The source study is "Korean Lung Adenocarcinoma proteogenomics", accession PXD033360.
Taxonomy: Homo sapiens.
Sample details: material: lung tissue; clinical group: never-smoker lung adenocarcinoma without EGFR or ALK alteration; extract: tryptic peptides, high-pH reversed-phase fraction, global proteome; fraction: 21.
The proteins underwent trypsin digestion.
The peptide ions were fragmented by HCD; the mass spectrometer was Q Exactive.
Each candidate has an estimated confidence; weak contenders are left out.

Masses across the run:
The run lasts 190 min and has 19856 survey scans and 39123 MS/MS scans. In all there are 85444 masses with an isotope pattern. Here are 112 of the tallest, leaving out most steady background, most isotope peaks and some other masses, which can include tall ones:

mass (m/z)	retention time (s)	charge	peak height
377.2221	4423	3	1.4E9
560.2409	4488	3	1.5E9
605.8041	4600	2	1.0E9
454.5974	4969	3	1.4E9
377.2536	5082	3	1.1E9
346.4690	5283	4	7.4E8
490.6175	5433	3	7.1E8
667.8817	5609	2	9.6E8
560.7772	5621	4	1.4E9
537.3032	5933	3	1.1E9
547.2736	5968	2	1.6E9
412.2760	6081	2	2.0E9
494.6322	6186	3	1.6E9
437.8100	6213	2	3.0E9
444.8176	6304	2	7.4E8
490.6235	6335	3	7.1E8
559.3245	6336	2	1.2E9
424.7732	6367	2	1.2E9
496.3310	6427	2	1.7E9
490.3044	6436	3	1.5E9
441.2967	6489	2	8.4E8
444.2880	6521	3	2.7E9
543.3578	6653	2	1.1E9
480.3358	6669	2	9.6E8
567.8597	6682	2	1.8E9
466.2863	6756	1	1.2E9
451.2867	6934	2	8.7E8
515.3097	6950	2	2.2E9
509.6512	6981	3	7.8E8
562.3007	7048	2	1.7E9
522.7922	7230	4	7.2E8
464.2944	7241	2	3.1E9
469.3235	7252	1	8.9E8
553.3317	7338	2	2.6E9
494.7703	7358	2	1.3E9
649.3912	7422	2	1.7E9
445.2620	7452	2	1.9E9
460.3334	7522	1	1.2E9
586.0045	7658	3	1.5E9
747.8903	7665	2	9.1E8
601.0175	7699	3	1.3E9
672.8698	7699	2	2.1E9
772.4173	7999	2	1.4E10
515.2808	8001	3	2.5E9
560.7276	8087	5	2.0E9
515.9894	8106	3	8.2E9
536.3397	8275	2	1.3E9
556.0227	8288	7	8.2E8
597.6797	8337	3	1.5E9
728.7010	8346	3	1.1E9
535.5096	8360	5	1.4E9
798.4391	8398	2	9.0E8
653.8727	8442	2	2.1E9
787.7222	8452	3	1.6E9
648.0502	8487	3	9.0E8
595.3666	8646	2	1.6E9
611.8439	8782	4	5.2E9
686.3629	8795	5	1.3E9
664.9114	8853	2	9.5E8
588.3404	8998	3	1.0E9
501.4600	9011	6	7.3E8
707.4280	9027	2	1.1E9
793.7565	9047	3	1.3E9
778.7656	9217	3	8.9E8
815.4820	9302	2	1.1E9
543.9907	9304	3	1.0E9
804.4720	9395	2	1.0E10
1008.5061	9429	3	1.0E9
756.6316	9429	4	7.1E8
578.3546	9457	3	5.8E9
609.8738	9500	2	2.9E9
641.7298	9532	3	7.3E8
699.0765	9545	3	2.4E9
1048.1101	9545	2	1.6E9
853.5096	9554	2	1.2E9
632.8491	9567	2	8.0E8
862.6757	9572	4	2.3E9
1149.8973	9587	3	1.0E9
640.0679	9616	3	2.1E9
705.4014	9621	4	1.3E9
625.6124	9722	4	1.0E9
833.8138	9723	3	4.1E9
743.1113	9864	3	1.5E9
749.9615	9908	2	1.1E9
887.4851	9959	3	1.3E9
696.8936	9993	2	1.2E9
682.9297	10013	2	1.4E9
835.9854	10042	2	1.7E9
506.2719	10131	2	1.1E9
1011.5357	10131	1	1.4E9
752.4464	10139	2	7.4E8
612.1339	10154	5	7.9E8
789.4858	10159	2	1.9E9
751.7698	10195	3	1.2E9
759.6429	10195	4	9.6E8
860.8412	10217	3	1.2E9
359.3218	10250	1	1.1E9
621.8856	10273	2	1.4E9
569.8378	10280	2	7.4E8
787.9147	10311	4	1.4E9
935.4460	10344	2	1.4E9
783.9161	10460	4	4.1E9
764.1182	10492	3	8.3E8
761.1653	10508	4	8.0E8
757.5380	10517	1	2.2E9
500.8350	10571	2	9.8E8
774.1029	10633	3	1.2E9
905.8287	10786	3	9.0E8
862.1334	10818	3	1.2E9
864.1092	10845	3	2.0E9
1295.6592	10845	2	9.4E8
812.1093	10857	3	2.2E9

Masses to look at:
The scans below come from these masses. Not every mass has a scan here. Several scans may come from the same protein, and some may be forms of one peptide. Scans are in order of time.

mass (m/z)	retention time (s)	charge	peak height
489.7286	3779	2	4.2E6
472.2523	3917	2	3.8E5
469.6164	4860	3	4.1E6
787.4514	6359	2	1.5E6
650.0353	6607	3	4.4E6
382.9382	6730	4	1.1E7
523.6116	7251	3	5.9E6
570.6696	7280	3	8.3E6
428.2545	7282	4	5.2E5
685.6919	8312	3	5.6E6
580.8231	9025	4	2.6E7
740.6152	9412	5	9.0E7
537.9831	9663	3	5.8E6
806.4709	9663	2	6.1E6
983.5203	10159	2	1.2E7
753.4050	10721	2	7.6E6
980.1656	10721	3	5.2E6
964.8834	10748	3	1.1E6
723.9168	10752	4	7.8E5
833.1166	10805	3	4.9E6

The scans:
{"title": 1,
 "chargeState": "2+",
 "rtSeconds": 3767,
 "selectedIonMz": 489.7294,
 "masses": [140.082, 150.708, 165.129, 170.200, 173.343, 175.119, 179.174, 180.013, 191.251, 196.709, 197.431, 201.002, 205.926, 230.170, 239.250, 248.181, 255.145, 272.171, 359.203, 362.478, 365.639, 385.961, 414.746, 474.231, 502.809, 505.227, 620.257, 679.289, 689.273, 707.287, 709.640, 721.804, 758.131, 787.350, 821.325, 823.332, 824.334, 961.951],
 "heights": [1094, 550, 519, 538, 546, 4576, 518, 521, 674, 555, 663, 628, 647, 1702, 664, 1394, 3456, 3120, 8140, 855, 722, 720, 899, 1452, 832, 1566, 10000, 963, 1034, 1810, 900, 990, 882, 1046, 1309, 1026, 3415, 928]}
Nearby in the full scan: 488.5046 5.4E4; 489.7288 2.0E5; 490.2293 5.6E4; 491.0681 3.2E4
Putative IDs: no reliable match

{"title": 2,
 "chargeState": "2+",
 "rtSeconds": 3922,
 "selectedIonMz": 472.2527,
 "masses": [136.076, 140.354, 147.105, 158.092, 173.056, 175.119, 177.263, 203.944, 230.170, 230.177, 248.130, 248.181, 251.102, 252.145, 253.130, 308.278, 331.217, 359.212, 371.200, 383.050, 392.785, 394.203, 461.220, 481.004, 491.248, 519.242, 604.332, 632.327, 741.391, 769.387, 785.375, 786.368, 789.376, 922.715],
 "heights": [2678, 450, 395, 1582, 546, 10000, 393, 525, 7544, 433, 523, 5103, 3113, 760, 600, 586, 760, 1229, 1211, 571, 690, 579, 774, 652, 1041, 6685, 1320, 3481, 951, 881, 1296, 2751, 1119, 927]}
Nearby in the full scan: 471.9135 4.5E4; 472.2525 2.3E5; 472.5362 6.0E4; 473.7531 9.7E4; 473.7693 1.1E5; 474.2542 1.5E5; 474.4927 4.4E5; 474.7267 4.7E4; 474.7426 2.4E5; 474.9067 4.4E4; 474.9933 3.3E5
Putative IDs: unassigned

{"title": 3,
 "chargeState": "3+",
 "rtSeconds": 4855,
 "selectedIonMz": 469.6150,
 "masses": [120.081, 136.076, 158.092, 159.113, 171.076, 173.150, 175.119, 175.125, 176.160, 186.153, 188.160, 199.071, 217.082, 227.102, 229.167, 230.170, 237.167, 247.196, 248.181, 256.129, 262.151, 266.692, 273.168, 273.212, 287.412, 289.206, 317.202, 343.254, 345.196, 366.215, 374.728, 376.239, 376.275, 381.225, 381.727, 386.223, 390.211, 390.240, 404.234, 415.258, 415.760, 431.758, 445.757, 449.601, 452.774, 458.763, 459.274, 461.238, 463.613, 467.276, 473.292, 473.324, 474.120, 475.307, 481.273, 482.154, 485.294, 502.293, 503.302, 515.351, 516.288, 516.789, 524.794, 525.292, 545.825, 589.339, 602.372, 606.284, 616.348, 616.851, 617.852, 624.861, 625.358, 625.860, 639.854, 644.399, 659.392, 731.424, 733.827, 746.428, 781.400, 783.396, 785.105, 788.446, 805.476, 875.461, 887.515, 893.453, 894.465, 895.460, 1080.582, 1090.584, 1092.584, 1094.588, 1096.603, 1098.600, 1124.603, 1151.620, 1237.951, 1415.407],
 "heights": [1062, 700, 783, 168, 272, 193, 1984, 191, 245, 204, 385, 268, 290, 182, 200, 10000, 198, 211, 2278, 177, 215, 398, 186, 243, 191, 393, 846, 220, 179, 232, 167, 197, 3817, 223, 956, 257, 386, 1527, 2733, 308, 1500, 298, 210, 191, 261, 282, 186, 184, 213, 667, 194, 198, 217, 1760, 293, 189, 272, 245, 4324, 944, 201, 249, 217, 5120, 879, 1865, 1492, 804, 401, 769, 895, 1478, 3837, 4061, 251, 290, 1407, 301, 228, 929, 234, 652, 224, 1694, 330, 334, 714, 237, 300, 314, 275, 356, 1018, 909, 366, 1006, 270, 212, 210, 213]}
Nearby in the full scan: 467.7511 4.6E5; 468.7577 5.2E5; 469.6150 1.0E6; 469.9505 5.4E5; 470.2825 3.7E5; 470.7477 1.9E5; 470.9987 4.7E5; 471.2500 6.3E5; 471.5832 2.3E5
Putative IDs:
* [TMT6plex]-SSVVGSERK[TMT6plex] - near certain
What each peak is:
m/z 376.275: y(1)
m/z 266.692: y(2)++
m/z 374.728: y(4)++
m/z 805.476: y(5)
m/z 452.774: y(6)++
m/z 545.825: y(8)++
m/z 317.202: b(1)
m/z 404.234: b(2)
m/z 503.302: b(3)
m/z 602.372: b(4)
m/z 659.392: b(5)
m/z 746.428: b(6)
m/z 875.461: b(7)
m/z 516.288: b(8)++
m/z 515.351: y(2)-NH3
m/z 644.399: y(3)-NH3
m/z 731.424: y(4)-NH3
m/z 366.215: y(4)-NH3++
m/z 788.446: y(5)-NH3
m/z 887.515: y(6)-NH3
m/z 386.223: b(2)-H2O
m/z 485.294: b(3)-H2O
m/z 289.206: a(1)
m/z 376.239: a(2)
m/z 475.307: a(3)
m/z 463.613: prec-H2O+++
m/z 230.170: intact tag
m/z 516.789: b(8)++ iso1

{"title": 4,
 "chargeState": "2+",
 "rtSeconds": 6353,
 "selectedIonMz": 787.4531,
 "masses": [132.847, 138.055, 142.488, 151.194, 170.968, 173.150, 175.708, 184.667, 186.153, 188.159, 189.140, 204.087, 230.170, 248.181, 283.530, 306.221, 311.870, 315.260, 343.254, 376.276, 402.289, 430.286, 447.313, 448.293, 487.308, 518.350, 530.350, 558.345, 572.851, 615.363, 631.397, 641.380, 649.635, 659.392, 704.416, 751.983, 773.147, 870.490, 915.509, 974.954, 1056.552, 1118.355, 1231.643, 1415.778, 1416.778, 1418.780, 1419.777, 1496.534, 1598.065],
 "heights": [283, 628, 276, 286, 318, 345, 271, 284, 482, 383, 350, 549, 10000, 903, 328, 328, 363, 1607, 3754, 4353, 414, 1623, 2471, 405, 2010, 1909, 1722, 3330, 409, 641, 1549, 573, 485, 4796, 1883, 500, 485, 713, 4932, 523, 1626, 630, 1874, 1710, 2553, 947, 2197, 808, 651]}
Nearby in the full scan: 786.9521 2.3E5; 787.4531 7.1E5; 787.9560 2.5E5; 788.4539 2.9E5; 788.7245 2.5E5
Putative IDs:
* [TMT6plex]-LSGATPNGEAAK[TMT6plex] - near certain
What each peak is:
m/z 376.276: y(1)
m/z 447.313: y(2)
m/z 518.350: y(3)
m/z 704.416: y(5)
m/z 915.509: y(7)
m/z 1231.643: y(11)
m/z 343.254: b(1)
m/z 430.286: b(2)
m/z 487.308: b(3)
m/z 558.345: b(4)
m/z 659.392: b(5)
m/z 870.490: b(7)
m/z 1056.552: b(9)
m/z 641.380: b(5)-H2O
m/z 315.260: a(1)
m/z 402.289: a(2)
m/z 530.350: a(4)
m/z 631.397: a(5)
m/z 230.170: intact tag

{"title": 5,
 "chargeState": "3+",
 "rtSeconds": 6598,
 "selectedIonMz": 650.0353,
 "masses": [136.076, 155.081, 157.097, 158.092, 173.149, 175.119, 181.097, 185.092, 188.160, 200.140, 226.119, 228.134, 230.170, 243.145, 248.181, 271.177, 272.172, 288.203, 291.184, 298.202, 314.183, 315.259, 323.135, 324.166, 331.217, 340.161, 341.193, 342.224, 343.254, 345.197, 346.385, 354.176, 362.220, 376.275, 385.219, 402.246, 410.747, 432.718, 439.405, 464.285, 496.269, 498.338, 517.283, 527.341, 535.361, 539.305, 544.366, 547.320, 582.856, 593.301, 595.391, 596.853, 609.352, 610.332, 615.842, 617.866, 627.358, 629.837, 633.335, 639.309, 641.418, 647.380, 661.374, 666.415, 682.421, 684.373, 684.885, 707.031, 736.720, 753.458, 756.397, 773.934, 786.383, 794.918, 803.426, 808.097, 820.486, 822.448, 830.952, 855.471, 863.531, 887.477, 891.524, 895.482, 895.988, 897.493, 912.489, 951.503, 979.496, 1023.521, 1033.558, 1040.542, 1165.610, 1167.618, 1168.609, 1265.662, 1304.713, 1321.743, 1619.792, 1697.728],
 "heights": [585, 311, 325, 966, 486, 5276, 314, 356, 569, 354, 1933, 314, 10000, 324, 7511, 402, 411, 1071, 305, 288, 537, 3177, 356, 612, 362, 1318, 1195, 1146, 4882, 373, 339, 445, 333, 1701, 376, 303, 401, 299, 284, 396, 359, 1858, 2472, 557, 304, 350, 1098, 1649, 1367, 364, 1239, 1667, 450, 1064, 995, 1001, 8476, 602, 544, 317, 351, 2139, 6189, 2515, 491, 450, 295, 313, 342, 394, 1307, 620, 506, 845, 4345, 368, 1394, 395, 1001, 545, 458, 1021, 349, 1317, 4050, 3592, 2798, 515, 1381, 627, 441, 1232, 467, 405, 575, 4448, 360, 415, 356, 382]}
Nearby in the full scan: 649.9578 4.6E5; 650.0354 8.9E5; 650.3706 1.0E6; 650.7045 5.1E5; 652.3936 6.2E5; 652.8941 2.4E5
Putative IDs:
* [TMT6plex]-LPSRPGAQGVEPQNLR - near certain
What each peak is:
m/z 175.119: y(1)
m/z 288.203: y(2)
m/z 402.246: y(3)
m/z 627.358: y(5)
m/z 314.183: y(5)++
m/z 756.397: y(6)
m/z 855.471: y(7)
m/z 912.489: y(8)
m/z 1040.542: y(9)
m/z 1168.609: y(11)
m/z 1265.662: y(12)
m/z 633.335: y(12)++
m/z 803.426: y(15)++
m/z 343.254: b(1)
m/z 527.341: b(3)
m/z 342.224: b(4)++
m/z 547.320: b(9)++
m/z 596.853: b(10)++
m/z 1321.743: b(11)
m/z 661.374: b(11)++
m/z 773.934: b(13)++
m/z 830.952: b(14)++
m/z 158.092: y(1)-NH3
m/z 271.177: y(2)-NH3
m/z 385.219: y(3)-NH3
m/z 610.332: y(5)-NH3
m/z 1023.521: y(9)-NH3
m/z 794.918: y(15)-NH3++
m/z 666.415: b(4)-NH3
m/z 820.486: b(6)-NH3
m/z 410.747: b(6)-NH3++
m/z 891.524: b(7)-NH3
m/z 1304.713: b(11)-NH3
m/z 315.259: a(1)
m/z 155.081: internal PG
m/z 157.097: internal GV
m/z 185.092: internal PS
m/z 200.140: internal NL-CO
m/z 226.119: internal PQ
m/z 228.134: internal NL
m/z 340.161: internal PQN
m/z 341.193: internal PSR
m/z 354.176: internal PGAQ
m/z 230.170: intact tag

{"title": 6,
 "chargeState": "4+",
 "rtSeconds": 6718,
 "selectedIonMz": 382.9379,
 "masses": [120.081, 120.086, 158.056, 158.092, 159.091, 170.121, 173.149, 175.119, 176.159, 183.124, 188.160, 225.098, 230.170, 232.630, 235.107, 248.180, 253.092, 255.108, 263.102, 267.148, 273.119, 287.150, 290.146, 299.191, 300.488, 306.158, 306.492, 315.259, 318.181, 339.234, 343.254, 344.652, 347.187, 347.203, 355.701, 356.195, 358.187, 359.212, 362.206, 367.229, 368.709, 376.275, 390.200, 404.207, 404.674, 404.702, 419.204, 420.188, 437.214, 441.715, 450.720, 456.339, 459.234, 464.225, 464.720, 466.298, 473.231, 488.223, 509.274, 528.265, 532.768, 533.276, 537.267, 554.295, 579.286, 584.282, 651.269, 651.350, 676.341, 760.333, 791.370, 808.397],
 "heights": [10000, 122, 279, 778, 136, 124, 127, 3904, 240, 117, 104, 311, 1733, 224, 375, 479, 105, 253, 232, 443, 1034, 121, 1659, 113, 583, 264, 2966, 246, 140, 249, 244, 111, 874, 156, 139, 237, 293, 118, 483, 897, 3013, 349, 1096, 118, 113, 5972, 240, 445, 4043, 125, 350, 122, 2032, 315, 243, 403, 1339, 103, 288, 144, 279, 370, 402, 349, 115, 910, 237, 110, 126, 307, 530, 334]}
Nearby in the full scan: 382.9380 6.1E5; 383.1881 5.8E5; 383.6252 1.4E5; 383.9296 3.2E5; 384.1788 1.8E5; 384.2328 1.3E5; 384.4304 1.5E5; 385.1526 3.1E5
Putative IDs:
* [TMT6plex]-C[Carbamidomethyl]FRDHFFDR - near certain
What each peak is:
m/z 175.119: y(1)
m/z 290.146: y(2)
m/z 437.214: y(3)
m/z 584.282: y(4)
m/z 390.200: b(1)
m/z 537.267: b(2)
m/z 347.187: b(3)++
m/z 808.397: b(4)
m/z 404.702: b(4)++
m/z 473.231: b(5)++
m/z 158.092: y(1)-NH3
m/z 273.119: y(2)-NH3
m/z 419.204: y(3)-H2O
m/z 420.188: y(3)-NH3
m/z 488.223: y(7)-NH3++
m/z 676.341: b(3)-NH3
m/z 791.370: b(4)-NH3
m/z 464.225: b(5)-H2O++
m/z 464.720: b(5)-NH3++
m/z 362.206: a(1)
m/z 509.274: a(2)
m/z 225.098: internal DH-CO
m/z 235.107: internal FD-CO
m/z 253.092: internal DH
m/z 263.102: internal FD
m/z 120.081: F immonium
m/z 230.170: intact tag

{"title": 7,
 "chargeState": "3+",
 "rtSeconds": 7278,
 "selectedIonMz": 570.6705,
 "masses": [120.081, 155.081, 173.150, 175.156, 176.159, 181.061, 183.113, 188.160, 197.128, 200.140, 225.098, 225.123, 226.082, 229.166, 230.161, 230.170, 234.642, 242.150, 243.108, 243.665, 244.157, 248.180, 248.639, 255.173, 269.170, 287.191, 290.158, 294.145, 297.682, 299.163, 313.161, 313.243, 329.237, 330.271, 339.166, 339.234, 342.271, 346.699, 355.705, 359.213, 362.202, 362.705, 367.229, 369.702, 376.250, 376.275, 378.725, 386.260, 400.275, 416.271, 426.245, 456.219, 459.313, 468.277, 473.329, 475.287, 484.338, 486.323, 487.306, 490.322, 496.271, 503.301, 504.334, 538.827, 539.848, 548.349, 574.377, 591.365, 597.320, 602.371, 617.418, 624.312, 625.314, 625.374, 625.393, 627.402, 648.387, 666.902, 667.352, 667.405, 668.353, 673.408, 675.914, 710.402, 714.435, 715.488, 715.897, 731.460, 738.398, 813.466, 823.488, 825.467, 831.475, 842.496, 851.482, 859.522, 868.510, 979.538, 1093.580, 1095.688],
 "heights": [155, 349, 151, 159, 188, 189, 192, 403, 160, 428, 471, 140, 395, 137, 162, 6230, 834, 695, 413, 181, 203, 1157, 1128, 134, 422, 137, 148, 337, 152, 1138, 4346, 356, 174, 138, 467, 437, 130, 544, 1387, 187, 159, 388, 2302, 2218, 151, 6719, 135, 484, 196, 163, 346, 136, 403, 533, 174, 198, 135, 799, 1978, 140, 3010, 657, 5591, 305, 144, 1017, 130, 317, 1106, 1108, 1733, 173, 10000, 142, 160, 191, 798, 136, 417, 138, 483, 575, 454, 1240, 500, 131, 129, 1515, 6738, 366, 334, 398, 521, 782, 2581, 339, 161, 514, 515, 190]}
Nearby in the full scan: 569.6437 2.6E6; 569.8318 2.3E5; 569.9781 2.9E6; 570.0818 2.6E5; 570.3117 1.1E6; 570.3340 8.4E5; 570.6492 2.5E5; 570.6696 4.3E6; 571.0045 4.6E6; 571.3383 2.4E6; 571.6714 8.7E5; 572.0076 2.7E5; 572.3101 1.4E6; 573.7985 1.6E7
Putative IDs:
* [TMT6plex]-HEEILQNLQK[TMT6plex] - near certain
What each peak is:
m/z 376.275: y(1)
m/z 504.334: y(2)
m/z 617.418: y(3)
m/z 731.460: y(4)
m/z 859.522: y(5)
m/z 367.229: b(1)
m/z 496.271: b(2)
m/z 248.639: b(2)++
m/z 625.314: b(3)
m/z 313.161: b(3)++
m/z 738.398: b(4)
m/z 369.702: b(4)++
m/z 851.482: b(5)
m/z 426.245: b(5)++
m/z 979.538: b(6)
m/z 1093.580: b(7)
m/z 486.323: y(2)-H2O
m/z 487.306: y(2)-NH3
m/z 244.157: y(2)-NH3++
m/z 714.435: y(4)-NH3
m/z 842.496: y(5)-NH3
m/z 339.234: a(1)
m/z 468.277: a(2)
m/z 597.320: a(3)
m/z 710.402: a(4)
m/z 823.488: a(5)
m/z 242.150: internal LQ
m/z 243.108: internal QN
m/z 230.170: intact tag

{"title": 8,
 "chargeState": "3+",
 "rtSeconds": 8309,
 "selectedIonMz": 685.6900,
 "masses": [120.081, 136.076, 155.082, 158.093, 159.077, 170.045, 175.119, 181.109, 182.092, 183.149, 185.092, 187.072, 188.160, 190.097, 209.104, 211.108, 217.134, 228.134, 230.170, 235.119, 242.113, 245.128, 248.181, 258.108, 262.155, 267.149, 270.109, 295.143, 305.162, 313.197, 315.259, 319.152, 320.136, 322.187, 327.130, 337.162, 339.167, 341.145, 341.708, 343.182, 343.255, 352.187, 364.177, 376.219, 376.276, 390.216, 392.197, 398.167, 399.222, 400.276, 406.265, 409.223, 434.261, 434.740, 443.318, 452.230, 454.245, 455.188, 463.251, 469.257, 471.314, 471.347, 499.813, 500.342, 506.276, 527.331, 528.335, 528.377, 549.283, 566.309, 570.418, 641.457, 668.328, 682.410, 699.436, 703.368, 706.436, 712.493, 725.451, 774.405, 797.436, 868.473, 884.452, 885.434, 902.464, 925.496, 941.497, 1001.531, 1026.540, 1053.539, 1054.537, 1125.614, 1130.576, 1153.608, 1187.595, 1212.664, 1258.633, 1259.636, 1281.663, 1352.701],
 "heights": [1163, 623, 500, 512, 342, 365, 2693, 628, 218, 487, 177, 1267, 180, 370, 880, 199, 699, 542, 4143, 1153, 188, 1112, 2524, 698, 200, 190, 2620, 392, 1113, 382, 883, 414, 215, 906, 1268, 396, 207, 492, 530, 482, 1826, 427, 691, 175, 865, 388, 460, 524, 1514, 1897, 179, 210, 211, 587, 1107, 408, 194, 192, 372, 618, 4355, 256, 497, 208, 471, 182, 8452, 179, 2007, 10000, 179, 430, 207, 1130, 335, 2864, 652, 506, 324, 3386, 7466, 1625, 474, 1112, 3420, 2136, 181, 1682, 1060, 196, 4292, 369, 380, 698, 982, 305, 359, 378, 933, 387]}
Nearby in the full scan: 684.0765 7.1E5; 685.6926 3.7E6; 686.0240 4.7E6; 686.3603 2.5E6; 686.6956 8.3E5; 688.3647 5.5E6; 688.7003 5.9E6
Putative IDs:
* [TMT6plex]-LGAGPGDAGEVQAHPFFR - near certain
What each peak is:
m/z 175.119: y(1)
m/z 322.187: y(2)
m/z 469.257: y(3)
m/z 566.309: y(4)
m/z 703.368: y(5)
m/z 352.187: y(5)++
m/z 774.405: y(6)
m/z 902.464: y(7)
m/z 1001.531: y(8)
m/z 1130.576: y(9)
m/z 1187.595: y(10)
m/z 1258.633: y(11)
m/z 343.255: b(1)
m/z 400.276: b(2)
m/z 471.314: b(3)
m/z 528.335: b(4)
m/z 682.410: b(6)
m/z 797.436: b(7)
m/z 868.473: b(8)
m/z 925.496: b(9)
m/z 1054.537: b(10)
m/z 1153.608: b(11)
m/z 1281.663: b(12)
m/z 1352.701: b(13)
m/z 158.093: y(1)-NH3
m/z 305.162: y(2)-NH3
m/z 452.230: y(3)-NH3
m/z 549.283: y(4)-NH3
m/z 885.434: y(7)-NH3
m/z 315.259: a(1)
m/z 443.318: a(3)
m/z 500.342: a(4)
m/z 1026.540: a(10)
m/z 1125.614: a(11)
m/z 155.082: internal GP
m/z 159.077: internal DA-CO
m/z 181.109: internal AH-CO
m/z 187.072: internal DA
m/z 209.104: internal AH
m/z 217.134: internal PF-CO
m/z 228.134: internal VQ
m/z 235.119: internal HP
m/z 245.128: internal PF
m/z 258.108: internal AGE
m/z 267.149: internal FF-CO
m/z 270.109: internal PGD
m/z 295.143: internal FF
m/z 327.130: internal GPGD
m/z 337.162: internal QAH
m/z 341.145: internal PGDA
m/z 392.197: internal PFF
m/z 398.167: internal PGDAG
m/z 120.081: F immonium
m/z 230.170: intact tag
m/z 1259.636: y(11) iso1

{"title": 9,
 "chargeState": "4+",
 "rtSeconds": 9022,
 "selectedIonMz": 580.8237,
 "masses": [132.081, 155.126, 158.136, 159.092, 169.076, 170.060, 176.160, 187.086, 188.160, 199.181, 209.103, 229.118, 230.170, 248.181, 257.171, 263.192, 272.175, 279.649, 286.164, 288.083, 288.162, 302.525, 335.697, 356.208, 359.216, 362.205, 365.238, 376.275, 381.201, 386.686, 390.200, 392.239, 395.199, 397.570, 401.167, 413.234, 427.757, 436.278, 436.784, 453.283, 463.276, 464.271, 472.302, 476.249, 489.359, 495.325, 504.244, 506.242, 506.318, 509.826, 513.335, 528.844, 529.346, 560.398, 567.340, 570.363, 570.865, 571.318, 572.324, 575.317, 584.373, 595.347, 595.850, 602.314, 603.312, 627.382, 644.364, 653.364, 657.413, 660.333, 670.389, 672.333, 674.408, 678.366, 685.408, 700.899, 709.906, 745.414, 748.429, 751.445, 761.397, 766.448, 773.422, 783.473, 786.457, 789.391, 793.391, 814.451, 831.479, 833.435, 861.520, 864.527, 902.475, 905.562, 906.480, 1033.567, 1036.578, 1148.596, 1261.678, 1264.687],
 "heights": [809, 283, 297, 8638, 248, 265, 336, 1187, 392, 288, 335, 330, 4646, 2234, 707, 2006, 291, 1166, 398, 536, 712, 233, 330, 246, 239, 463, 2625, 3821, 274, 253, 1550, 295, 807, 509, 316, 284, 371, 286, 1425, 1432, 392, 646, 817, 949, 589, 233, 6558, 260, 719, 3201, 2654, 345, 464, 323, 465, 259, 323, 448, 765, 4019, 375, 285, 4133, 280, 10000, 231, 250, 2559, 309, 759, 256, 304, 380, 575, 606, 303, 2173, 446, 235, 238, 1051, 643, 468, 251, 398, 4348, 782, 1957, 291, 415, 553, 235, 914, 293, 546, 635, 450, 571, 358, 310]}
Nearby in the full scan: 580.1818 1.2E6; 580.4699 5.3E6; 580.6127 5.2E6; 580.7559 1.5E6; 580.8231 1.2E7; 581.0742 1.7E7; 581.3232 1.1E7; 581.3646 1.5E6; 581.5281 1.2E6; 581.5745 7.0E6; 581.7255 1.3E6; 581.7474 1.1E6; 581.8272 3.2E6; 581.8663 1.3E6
Putative IDs: none found

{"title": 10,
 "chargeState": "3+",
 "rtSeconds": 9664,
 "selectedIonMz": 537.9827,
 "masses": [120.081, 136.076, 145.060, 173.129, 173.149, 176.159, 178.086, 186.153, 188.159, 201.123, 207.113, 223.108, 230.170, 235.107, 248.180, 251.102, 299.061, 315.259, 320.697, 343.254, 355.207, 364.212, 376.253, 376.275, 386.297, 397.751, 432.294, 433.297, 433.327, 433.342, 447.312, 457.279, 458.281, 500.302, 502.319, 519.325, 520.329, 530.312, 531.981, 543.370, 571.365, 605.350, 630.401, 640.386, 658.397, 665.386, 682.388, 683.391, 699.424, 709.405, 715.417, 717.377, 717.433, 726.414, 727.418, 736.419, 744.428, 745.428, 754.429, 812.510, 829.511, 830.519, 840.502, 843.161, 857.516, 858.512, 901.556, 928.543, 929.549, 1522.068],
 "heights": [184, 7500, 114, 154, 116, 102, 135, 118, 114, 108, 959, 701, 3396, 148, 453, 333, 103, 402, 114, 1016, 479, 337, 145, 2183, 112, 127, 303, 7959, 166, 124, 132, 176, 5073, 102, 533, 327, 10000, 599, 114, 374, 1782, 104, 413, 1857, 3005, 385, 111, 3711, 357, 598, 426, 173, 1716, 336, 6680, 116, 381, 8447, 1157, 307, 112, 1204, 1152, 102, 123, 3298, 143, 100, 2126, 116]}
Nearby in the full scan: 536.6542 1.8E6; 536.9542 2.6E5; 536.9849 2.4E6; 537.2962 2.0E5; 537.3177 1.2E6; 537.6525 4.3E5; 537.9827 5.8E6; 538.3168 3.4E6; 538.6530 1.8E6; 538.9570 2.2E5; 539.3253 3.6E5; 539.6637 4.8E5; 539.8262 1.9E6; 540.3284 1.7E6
Putative IDs:
* [TMT6plex]-LDLSSLAYSGK[TMT6plex] - near certain
What each peak is:
m/z 376.275: y(1)
m/z 433.297: y(2)
m/z 520.329: y(3)
m/z 683.391: y(4)
m/z 754.429: y(5)
m/z 343.254: b(1)
m/z 458.281: b(2)
m/z 571.365: b(3)
m/z 658.397: b(4)
m/z 745.428: b(5)
m/z 858.512: b(6)
m/z 929.549: b(7)
m/z 502.319: y(3)-H2O
m/z 665.386: y(4)-H2O
m/z 736.419: y(5)-H2O
m/z 640.386: b(4)-H2O
m/z 727.418: b(5)-H2O
m/z 840.502: b(6)-H2O
m/z 315.259: a(1)
m/z 543.370: a(3)
m/z 630.401: a(4)
m/z 717.433: a(5)
m/z 830.519: a(6)
m/z 901.556: a(7)
m/z 531.981: prec-H2O+++
m/z 145.060: internal SG
m/z 173.129: internal LS-CO
m/z 201.123: internal LS
m/z 207.113: internal AY-CO
m/z 223.108: internal YS-CO
m/z 235.107: internal AY
m/z 251.102: internal YS
m/z 136.076: Y immonium
m/z 230.170: intact tag

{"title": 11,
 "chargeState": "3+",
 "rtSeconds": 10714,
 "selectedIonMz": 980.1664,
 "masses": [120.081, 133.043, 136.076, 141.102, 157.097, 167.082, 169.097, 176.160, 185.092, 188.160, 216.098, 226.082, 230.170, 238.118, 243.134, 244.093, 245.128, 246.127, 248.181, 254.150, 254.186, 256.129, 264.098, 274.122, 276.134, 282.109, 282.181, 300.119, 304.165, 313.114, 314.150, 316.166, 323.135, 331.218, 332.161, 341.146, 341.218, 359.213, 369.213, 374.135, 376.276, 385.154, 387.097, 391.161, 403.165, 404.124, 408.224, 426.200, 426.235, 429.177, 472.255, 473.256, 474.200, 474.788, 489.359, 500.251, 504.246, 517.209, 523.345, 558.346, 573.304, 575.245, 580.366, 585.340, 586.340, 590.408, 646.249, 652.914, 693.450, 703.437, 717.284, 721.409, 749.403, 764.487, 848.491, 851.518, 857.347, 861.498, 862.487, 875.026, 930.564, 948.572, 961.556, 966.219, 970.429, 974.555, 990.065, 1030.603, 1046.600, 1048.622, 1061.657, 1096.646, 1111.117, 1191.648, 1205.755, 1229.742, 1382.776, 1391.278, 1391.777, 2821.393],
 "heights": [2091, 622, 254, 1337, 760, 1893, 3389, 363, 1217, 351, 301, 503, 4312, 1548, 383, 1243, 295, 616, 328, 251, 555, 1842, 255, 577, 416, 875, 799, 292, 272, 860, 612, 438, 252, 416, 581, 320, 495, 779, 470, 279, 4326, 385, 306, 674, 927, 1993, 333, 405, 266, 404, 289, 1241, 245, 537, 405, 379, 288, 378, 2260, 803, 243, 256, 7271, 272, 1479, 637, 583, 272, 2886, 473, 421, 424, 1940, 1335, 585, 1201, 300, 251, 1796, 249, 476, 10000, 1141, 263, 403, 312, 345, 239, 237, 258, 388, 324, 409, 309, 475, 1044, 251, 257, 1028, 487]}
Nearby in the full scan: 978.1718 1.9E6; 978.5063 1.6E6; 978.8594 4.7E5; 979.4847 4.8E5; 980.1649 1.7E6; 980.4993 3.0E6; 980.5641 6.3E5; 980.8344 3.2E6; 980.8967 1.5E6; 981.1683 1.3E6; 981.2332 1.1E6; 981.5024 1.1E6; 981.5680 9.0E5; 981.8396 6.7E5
Putative IDs:
* NEC[Carbamidomethyl]LEAGTLFQDPSFPAIPSALGFK[TMT6plex] - near certain
What each peak is:
m/z 376.276: y(1)
m/z 523.345: y(2)
m/z 580.366: y(3)
m/z 693.450: y(4)
m/z 764.487: y(5)
m/z 851.518: y(6)
m/z 948.572: y(7)
m/z 474.788: y(7)++
m/z 1061.657: y(8)
m/z 1229.742: y(10)
m/z 244.093: b(2)
m/z 404.124: b(3)
m/z 517.209: b(4)
m/z 646.249: b(5)
m/z 717.284: b(6)
m/z 930.564: y(7)-H2O
m/z 226.082: b(2)-H2O
m/z 387.097: b(3)-NH3
m/z 857.347: b(8)-H2O
m/z 970.429: b(9)-H2O
m/z 216.098: a(2)
m/z 141.102: internal PA-CO
m/z 157.097: internal PS-CO
m/z 167.082: internal PS-H2O
m/z 169.097: internal PA
m/z 185.092: internal PS
m/z 238.118: internal PSA-H2O
m/z 243.134: internal LE
m/z 245.128: internal FP
m/z 246.127: internal C[Carbamidomethyl]L-CO
m/z 256.129: internal PSA
m/z 274.122: internal C[Carbamidomethyl]L
m/z 276.134: internal FQ
m/z 282.109: internal DPS-H2O
m/z 282.181: internal PAI
m/z 300.119: internal DPS
m/z 314.150: internal PSF-H2O
m/z 316.166: internal FPA
m/z 332.161: internal PSF
m/z 341.146: internal QDP
m/z 369.213: internal AIPS
m/z 385.154: internal EC[Carbamidomethyl]L-H2O
m/z 391.161: internal FQD
m/z 403.165: internal EC[Carbamidomethyl]L
m/z 426.235: internal PSALG
m/z 474.200: internal C[Carbamidomethyl]LEA
m/z 500.251: internal PSFPA
m/z 504.246: internal LFQD
m/z 573.304: internal PSALGF
m/z 120.081: F immonium
m/z 133.043: C(cam) immonium
m/z 230.170: intact tag

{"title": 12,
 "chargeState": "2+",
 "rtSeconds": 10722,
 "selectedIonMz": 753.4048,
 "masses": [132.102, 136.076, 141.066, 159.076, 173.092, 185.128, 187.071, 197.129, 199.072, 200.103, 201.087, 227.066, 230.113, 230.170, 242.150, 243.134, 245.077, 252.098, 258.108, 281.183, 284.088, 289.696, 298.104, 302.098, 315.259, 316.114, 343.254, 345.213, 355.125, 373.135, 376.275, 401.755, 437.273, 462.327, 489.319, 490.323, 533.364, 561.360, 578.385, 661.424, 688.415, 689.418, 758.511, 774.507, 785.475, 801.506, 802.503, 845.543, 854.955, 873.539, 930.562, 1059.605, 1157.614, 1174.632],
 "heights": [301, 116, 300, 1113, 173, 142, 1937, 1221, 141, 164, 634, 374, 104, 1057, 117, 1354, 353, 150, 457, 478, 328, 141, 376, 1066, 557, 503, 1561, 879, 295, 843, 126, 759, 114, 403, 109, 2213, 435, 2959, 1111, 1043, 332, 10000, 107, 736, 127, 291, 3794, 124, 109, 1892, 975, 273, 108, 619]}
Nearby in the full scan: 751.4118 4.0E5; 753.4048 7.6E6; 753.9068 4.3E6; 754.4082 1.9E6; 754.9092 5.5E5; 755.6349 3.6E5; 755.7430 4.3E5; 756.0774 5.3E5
Putative IDs:
* [TMT6plex]-LFAQLAGEDAEI - near certain
What each peak is:
m/z 132.102: y(1)
m/z 343.254: b(1)
m/z 490.323: b(2)
m/z 561.360: b(3)
m/z 689.418: b(4)
m/z 802.503: b(5)
m/z 873.539: b(6)
m/z 930.562: b(7)
m/z 1059.605: b(8)
m/z 1174.632: b(9)
m/z 243.134: y(2)-H2O
m/z 785.475: b(5)-NH3
m/z 1157.614: b(9)-NH3
m/z 315.259: a(1)
m/z 462.327: a(2)
m/z 533.364: a(3)
m/z 661.424: a(4)
m/z 774.507: a(5)
m/z 845.543: a(6)
m/z 159.076: internal GE-CO
m/z 173.092: internal AE-CO
m/z 185.128: internal LA
m/z 187.071: internal GE
m/z 200.103: internal AQ
m/z 201.087: internal AE
m/z 227.066: internal ED-H2O
m/z 242.150: internal QL
m/z 245.077: internal ED
m/z 258.108: internal AGE
m/z 284.088: internal GED-H2O
m/z 298.104: internal EDA-H2O
m/z 302.098: internal GED
m/z 316.114: internal EDA
m/z 373.135: internal AGED
m/z 230.170: intact tag

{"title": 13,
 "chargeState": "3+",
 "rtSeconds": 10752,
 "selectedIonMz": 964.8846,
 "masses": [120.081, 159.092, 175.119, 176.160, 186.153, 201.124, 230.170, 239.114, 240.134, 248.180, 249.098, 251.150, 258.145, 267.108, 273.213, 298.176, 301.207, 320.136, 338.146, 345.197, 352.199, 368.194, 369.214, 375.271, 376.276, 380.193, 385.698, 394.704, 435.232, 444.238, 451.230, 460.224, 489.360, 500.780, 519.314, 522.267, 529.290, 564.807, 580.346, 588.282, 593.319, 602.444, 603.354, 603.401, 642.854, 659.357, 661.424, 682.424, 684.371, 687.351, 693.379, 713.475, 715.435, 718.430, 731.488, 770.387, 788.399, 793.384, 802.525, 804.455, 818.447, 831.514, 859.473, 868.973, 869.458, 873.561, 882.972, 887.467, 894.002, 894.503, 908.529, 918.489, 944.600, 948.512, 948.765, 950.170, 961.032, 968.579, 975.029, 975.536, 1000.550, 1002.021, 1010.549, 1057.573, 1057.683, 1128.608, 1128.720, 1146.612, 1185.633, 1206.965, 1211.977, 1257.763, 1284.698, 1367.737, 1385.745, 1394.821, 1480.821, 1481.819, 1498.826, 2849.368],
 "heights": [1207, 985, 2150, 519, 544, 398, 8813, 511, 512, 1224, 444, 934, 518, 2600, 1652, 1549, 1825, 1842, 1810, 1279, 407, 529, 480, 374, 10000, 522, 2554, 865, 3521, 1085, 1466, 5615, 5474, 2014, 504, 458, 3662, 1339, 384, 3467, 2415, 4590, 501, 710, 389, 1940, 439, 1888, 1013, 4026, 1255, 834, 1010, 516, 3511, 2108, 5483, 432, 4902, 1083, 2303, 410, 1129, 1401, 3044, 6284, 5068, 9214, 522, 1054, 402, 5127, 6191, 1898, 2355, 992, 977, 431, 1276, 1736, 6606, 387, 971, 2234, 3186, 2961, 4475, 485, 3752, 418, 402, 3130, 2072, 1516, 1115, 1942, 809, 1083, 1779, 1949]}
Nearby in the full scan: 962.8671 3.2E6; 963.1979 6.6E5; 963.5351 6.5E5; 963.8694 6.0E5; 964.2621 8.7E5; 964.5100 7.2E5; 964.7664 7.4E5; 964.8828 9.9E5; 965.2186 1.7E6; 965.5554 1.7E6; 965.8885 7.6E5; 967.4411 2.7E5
Putative IDs:
* [TMT6plex]-DDQVTVIGAGVTLHEALAAAELLK[TMT6plex] - near certain
What each peak is:
m/z 376.276: y(1)
m/z 489.360: y(2)
m/z 602.444: y(3)
m/z 731.488: y(4)
m/z 802.525: y(5)
m/z 873.561: y(6)
m/z 944.600: y(7)
m/z 1057.683: y(8)
m/z 1128.720: y(9)
m/z 1257.763: y(10)
m/z 1394.821: y(11)
m/z 345.197: b(1)
m/z 460.224: b(2)
m/z 588.282: b(3)
m/z 687.351: b(4)
m/z 788.399: b(5)
m/z 887.467: b(6)
m/z 1000.550: b(7)
m/z 1057.573: b(8)
m/z 1128.608: b(9)
m/z 1185.633: b(10)
m/z 1284.698: b(11)
m/z 1385.745: b(12)
m/z 1498.826: b(13)
m/z 818.447: b(14)++
m/z 882.972: b(15)++
m/z 918.489: b(16)++
m/z 975.029: b(17)++
m/z 1010.549: b(18)++
m/z 713.475: y(4)-H2O
m/z 770.387: b(5)-H2O
m/z 869.458: b(6)-H2O
m/z 1367.737: b(12)-H2O
m/z 1480.821: b(13)-H2O
m/z 659.357: a(4)
m/z 859.473: a(6)
m/z 201.124: internal VT
m/z 239.114: internal HE-CO
m/z 240.134: internal GVT-H2O
m/z 249.098: internal HE-H2O
m/z 251.150: internal LH
m/z 258.145: internal GVT
m/z 267.108: internal HE
m/z 320.136: internal HEA-H2O
m/z 338.146: internal HEA
m/z 352.199: internal TLH
m/z 380.193: internal LHE
m/z 451.230: internal LHEA
m/z 230.170: intact tag
m/z 975.536: b(17)++ iso1
m/z 1481.819: b(13)-H2O iso1

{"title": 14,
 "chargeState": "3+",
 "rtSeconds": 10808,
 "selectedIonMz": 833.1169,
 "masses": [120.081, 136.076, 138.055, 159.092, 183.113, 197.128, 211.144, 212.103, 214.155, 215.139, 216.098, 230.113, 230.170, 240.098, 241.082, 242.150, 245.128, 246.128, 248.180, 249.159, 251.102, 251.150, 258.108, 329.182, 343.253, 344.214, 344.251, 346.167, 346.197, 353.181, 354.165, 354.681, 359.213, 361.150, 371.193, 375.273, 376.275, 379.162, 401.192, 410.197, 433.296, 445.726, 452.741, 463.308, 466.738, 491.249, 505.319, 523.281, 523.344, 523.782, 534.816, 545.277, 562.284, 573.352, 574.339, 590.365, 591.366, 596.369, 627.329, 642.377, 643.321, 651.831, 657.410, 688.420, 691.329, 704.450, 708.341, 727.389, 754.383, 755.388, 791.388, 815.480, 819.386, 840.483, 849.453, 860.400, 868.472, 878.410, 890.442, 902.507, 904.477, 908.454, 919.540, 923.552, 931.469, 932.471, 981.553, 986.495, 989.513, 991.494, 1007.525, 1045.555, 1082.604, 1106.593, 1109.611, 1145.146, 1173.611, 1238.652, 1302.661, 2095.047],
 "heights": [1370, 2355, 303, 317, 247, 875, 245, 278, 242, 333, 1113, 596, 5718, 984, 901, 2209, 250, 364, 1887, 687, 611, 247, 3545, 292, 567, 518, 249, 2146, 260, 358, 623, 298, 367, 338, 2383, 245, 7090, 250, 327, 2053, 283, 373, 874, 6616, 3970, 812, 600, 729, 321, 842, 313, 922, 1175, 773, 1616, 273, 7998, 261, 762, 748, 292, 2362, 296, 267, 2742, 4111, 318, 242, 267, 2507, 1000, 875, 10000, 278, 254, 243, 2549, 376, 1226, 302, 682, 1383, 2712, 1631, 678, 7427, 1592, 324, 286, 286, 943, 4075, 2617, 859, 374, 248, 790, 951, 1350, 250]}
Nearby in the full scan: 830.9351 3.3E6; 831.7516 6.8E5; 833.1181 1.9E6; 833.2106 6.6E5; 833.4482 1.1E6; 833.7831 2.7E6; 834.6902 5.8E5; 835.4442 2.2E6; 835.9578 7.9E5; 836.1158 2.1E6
Putative IDs:
* [TMT6plex]-NM[Oxidation]AEQIIQEIYSQIQSK[TMT6plex] - near certain
What each peak is:
m/z 376.275: y(1)
m/z 463.308: y(2)
m/z 591.366: y(3)
m/z 704.450: y(4)
m/z 919.540: y(6)
m/z 1082.604: y(7)
m/z 344.214: b(1)
m/z 491.249: b(2)
m/z 562.284: b(3)
m/z 691.329: b(4)
m/z 819.386: b(5)
m/z 932.471: b(6)
m/z 1045.555: b(7)
m/z 1173.611: b(8)
m/z 1302.661: b(9)
m/z 573.352: y(3)-H2O
m/z 574.339: y(3)-NH3
m/z 815.480: y(5)-NH3
m/z 902.507: y(6)-NH3
m/z 627.329: b(4)-CH4SO
m/z 755.388: b(5)-CH4SO
m/z 868.472: b(6)-CH4SO
m/z 981.553: b(7)-CH4SO
m/z 1109.611: b(8)-CH4SO
m/z 1238.652: b(9)-CH4SO
m/z 791.388: a(5)
m/z 904.477: a(6)
m/z 214.155: internal QI-CO
m/z 216.098: internal SQ
m/z 230.113: internal EQ-CO
m/z 240.098: internal EQ-H2O
m/z 242.150: internal QI
m/z 251.102: internal YS
m/z 258.108: internal EQ
m/z 329.182: internal SQI
m/z 353.181: internal EQI-H2O
m/z 361.150: internal YSQ-H2O
m/z 371.193: internal EQI
m/z 379.162: internal YSQ
m/z 136.076: Y immonium
m/z 230.170: intact tag

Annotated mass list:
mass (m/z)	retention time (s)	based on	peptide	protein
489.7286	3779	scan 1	unassigned	-
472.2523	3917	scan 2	unassigned	-
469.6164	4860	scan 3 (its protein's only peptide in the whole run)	[TMT6plex]-SSVVGSERK[TMT6plex]	IKBKG (rests on one peptide)
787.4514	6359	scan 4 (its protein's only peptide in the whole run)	[TMT6plex]-LSGATPNGEAAK[TMT6plex]	PPFIBP2 (rests on one peptide)
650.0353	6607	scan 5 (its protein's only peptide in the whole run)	[TMT6plex]-LPSRPGAQGVEPQNLR	GATAD2B (rests on one peptide)
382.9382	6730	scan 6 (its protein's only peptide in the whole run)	[TMT6plex]-C[Carbamidomethyl]FRDHFFDR	NARS1 (rests on one peptide)
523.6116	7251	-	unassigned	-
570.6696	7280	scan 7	[TMT6plex]-HEEILQNLQK[TMT6plex]	CLIP1
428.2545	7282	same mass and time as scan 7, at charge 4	[TMT6plex]-HEEILQNLQK[TMT6plex]	CLIP1
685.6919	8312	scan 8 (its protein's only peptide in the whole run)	[TMT6plex]-LGAGPGDAGEVQAHPFFR	RPS6KB1 (rests on one peptide)
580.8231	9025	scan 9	unassigned	-
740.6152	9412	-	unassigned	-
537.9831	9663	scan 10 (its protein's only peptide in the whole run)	[TMT6plex]-LDLSSLAYSGK[TMT6plex]	FXN (rests on one peptide)
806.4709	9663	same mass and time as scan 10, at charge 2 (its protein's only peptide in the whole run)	[TMT6plex]-LDLSSLAYSGK[TMT6plex]	FXN (rests on one peptide)
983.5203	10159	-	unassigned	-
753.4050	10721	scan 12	[TMT6plex]-LFAQLAGEDAEI	CAPN2
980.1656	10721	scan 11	NEC[Carbamidomethyl]LEAGTLFQDPSFPAIPSALGFK[TMT6plex]	CAPN2
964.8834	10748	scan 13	[TMT6plex]-DDQVTVIGAGVTLHEALAAAELLK[TMT6plex]	TKT
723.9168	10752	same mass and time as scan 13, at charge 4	[TMT6plex]-DDQVTVIGAGVTLHEALAAAELLK[TMT6plex]	TKT
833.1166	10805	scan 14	[TMT6plex]-NM[Oxidation]AEQIIQEIYSQIQSK[TMT6plex]	TKT

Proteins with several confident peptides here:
- Scans 11 and 12: 2 peptides of Calpain-2 catalytic subunit (CAPN2, P17655). These scans cover residues 37-61 and 537-548 of its 700 residues.
- Scans 13 and 14: 2 peptides of Transketolase (TKT, P29401). These scans cover residues 265-281 and 500-523 of its 623 residues.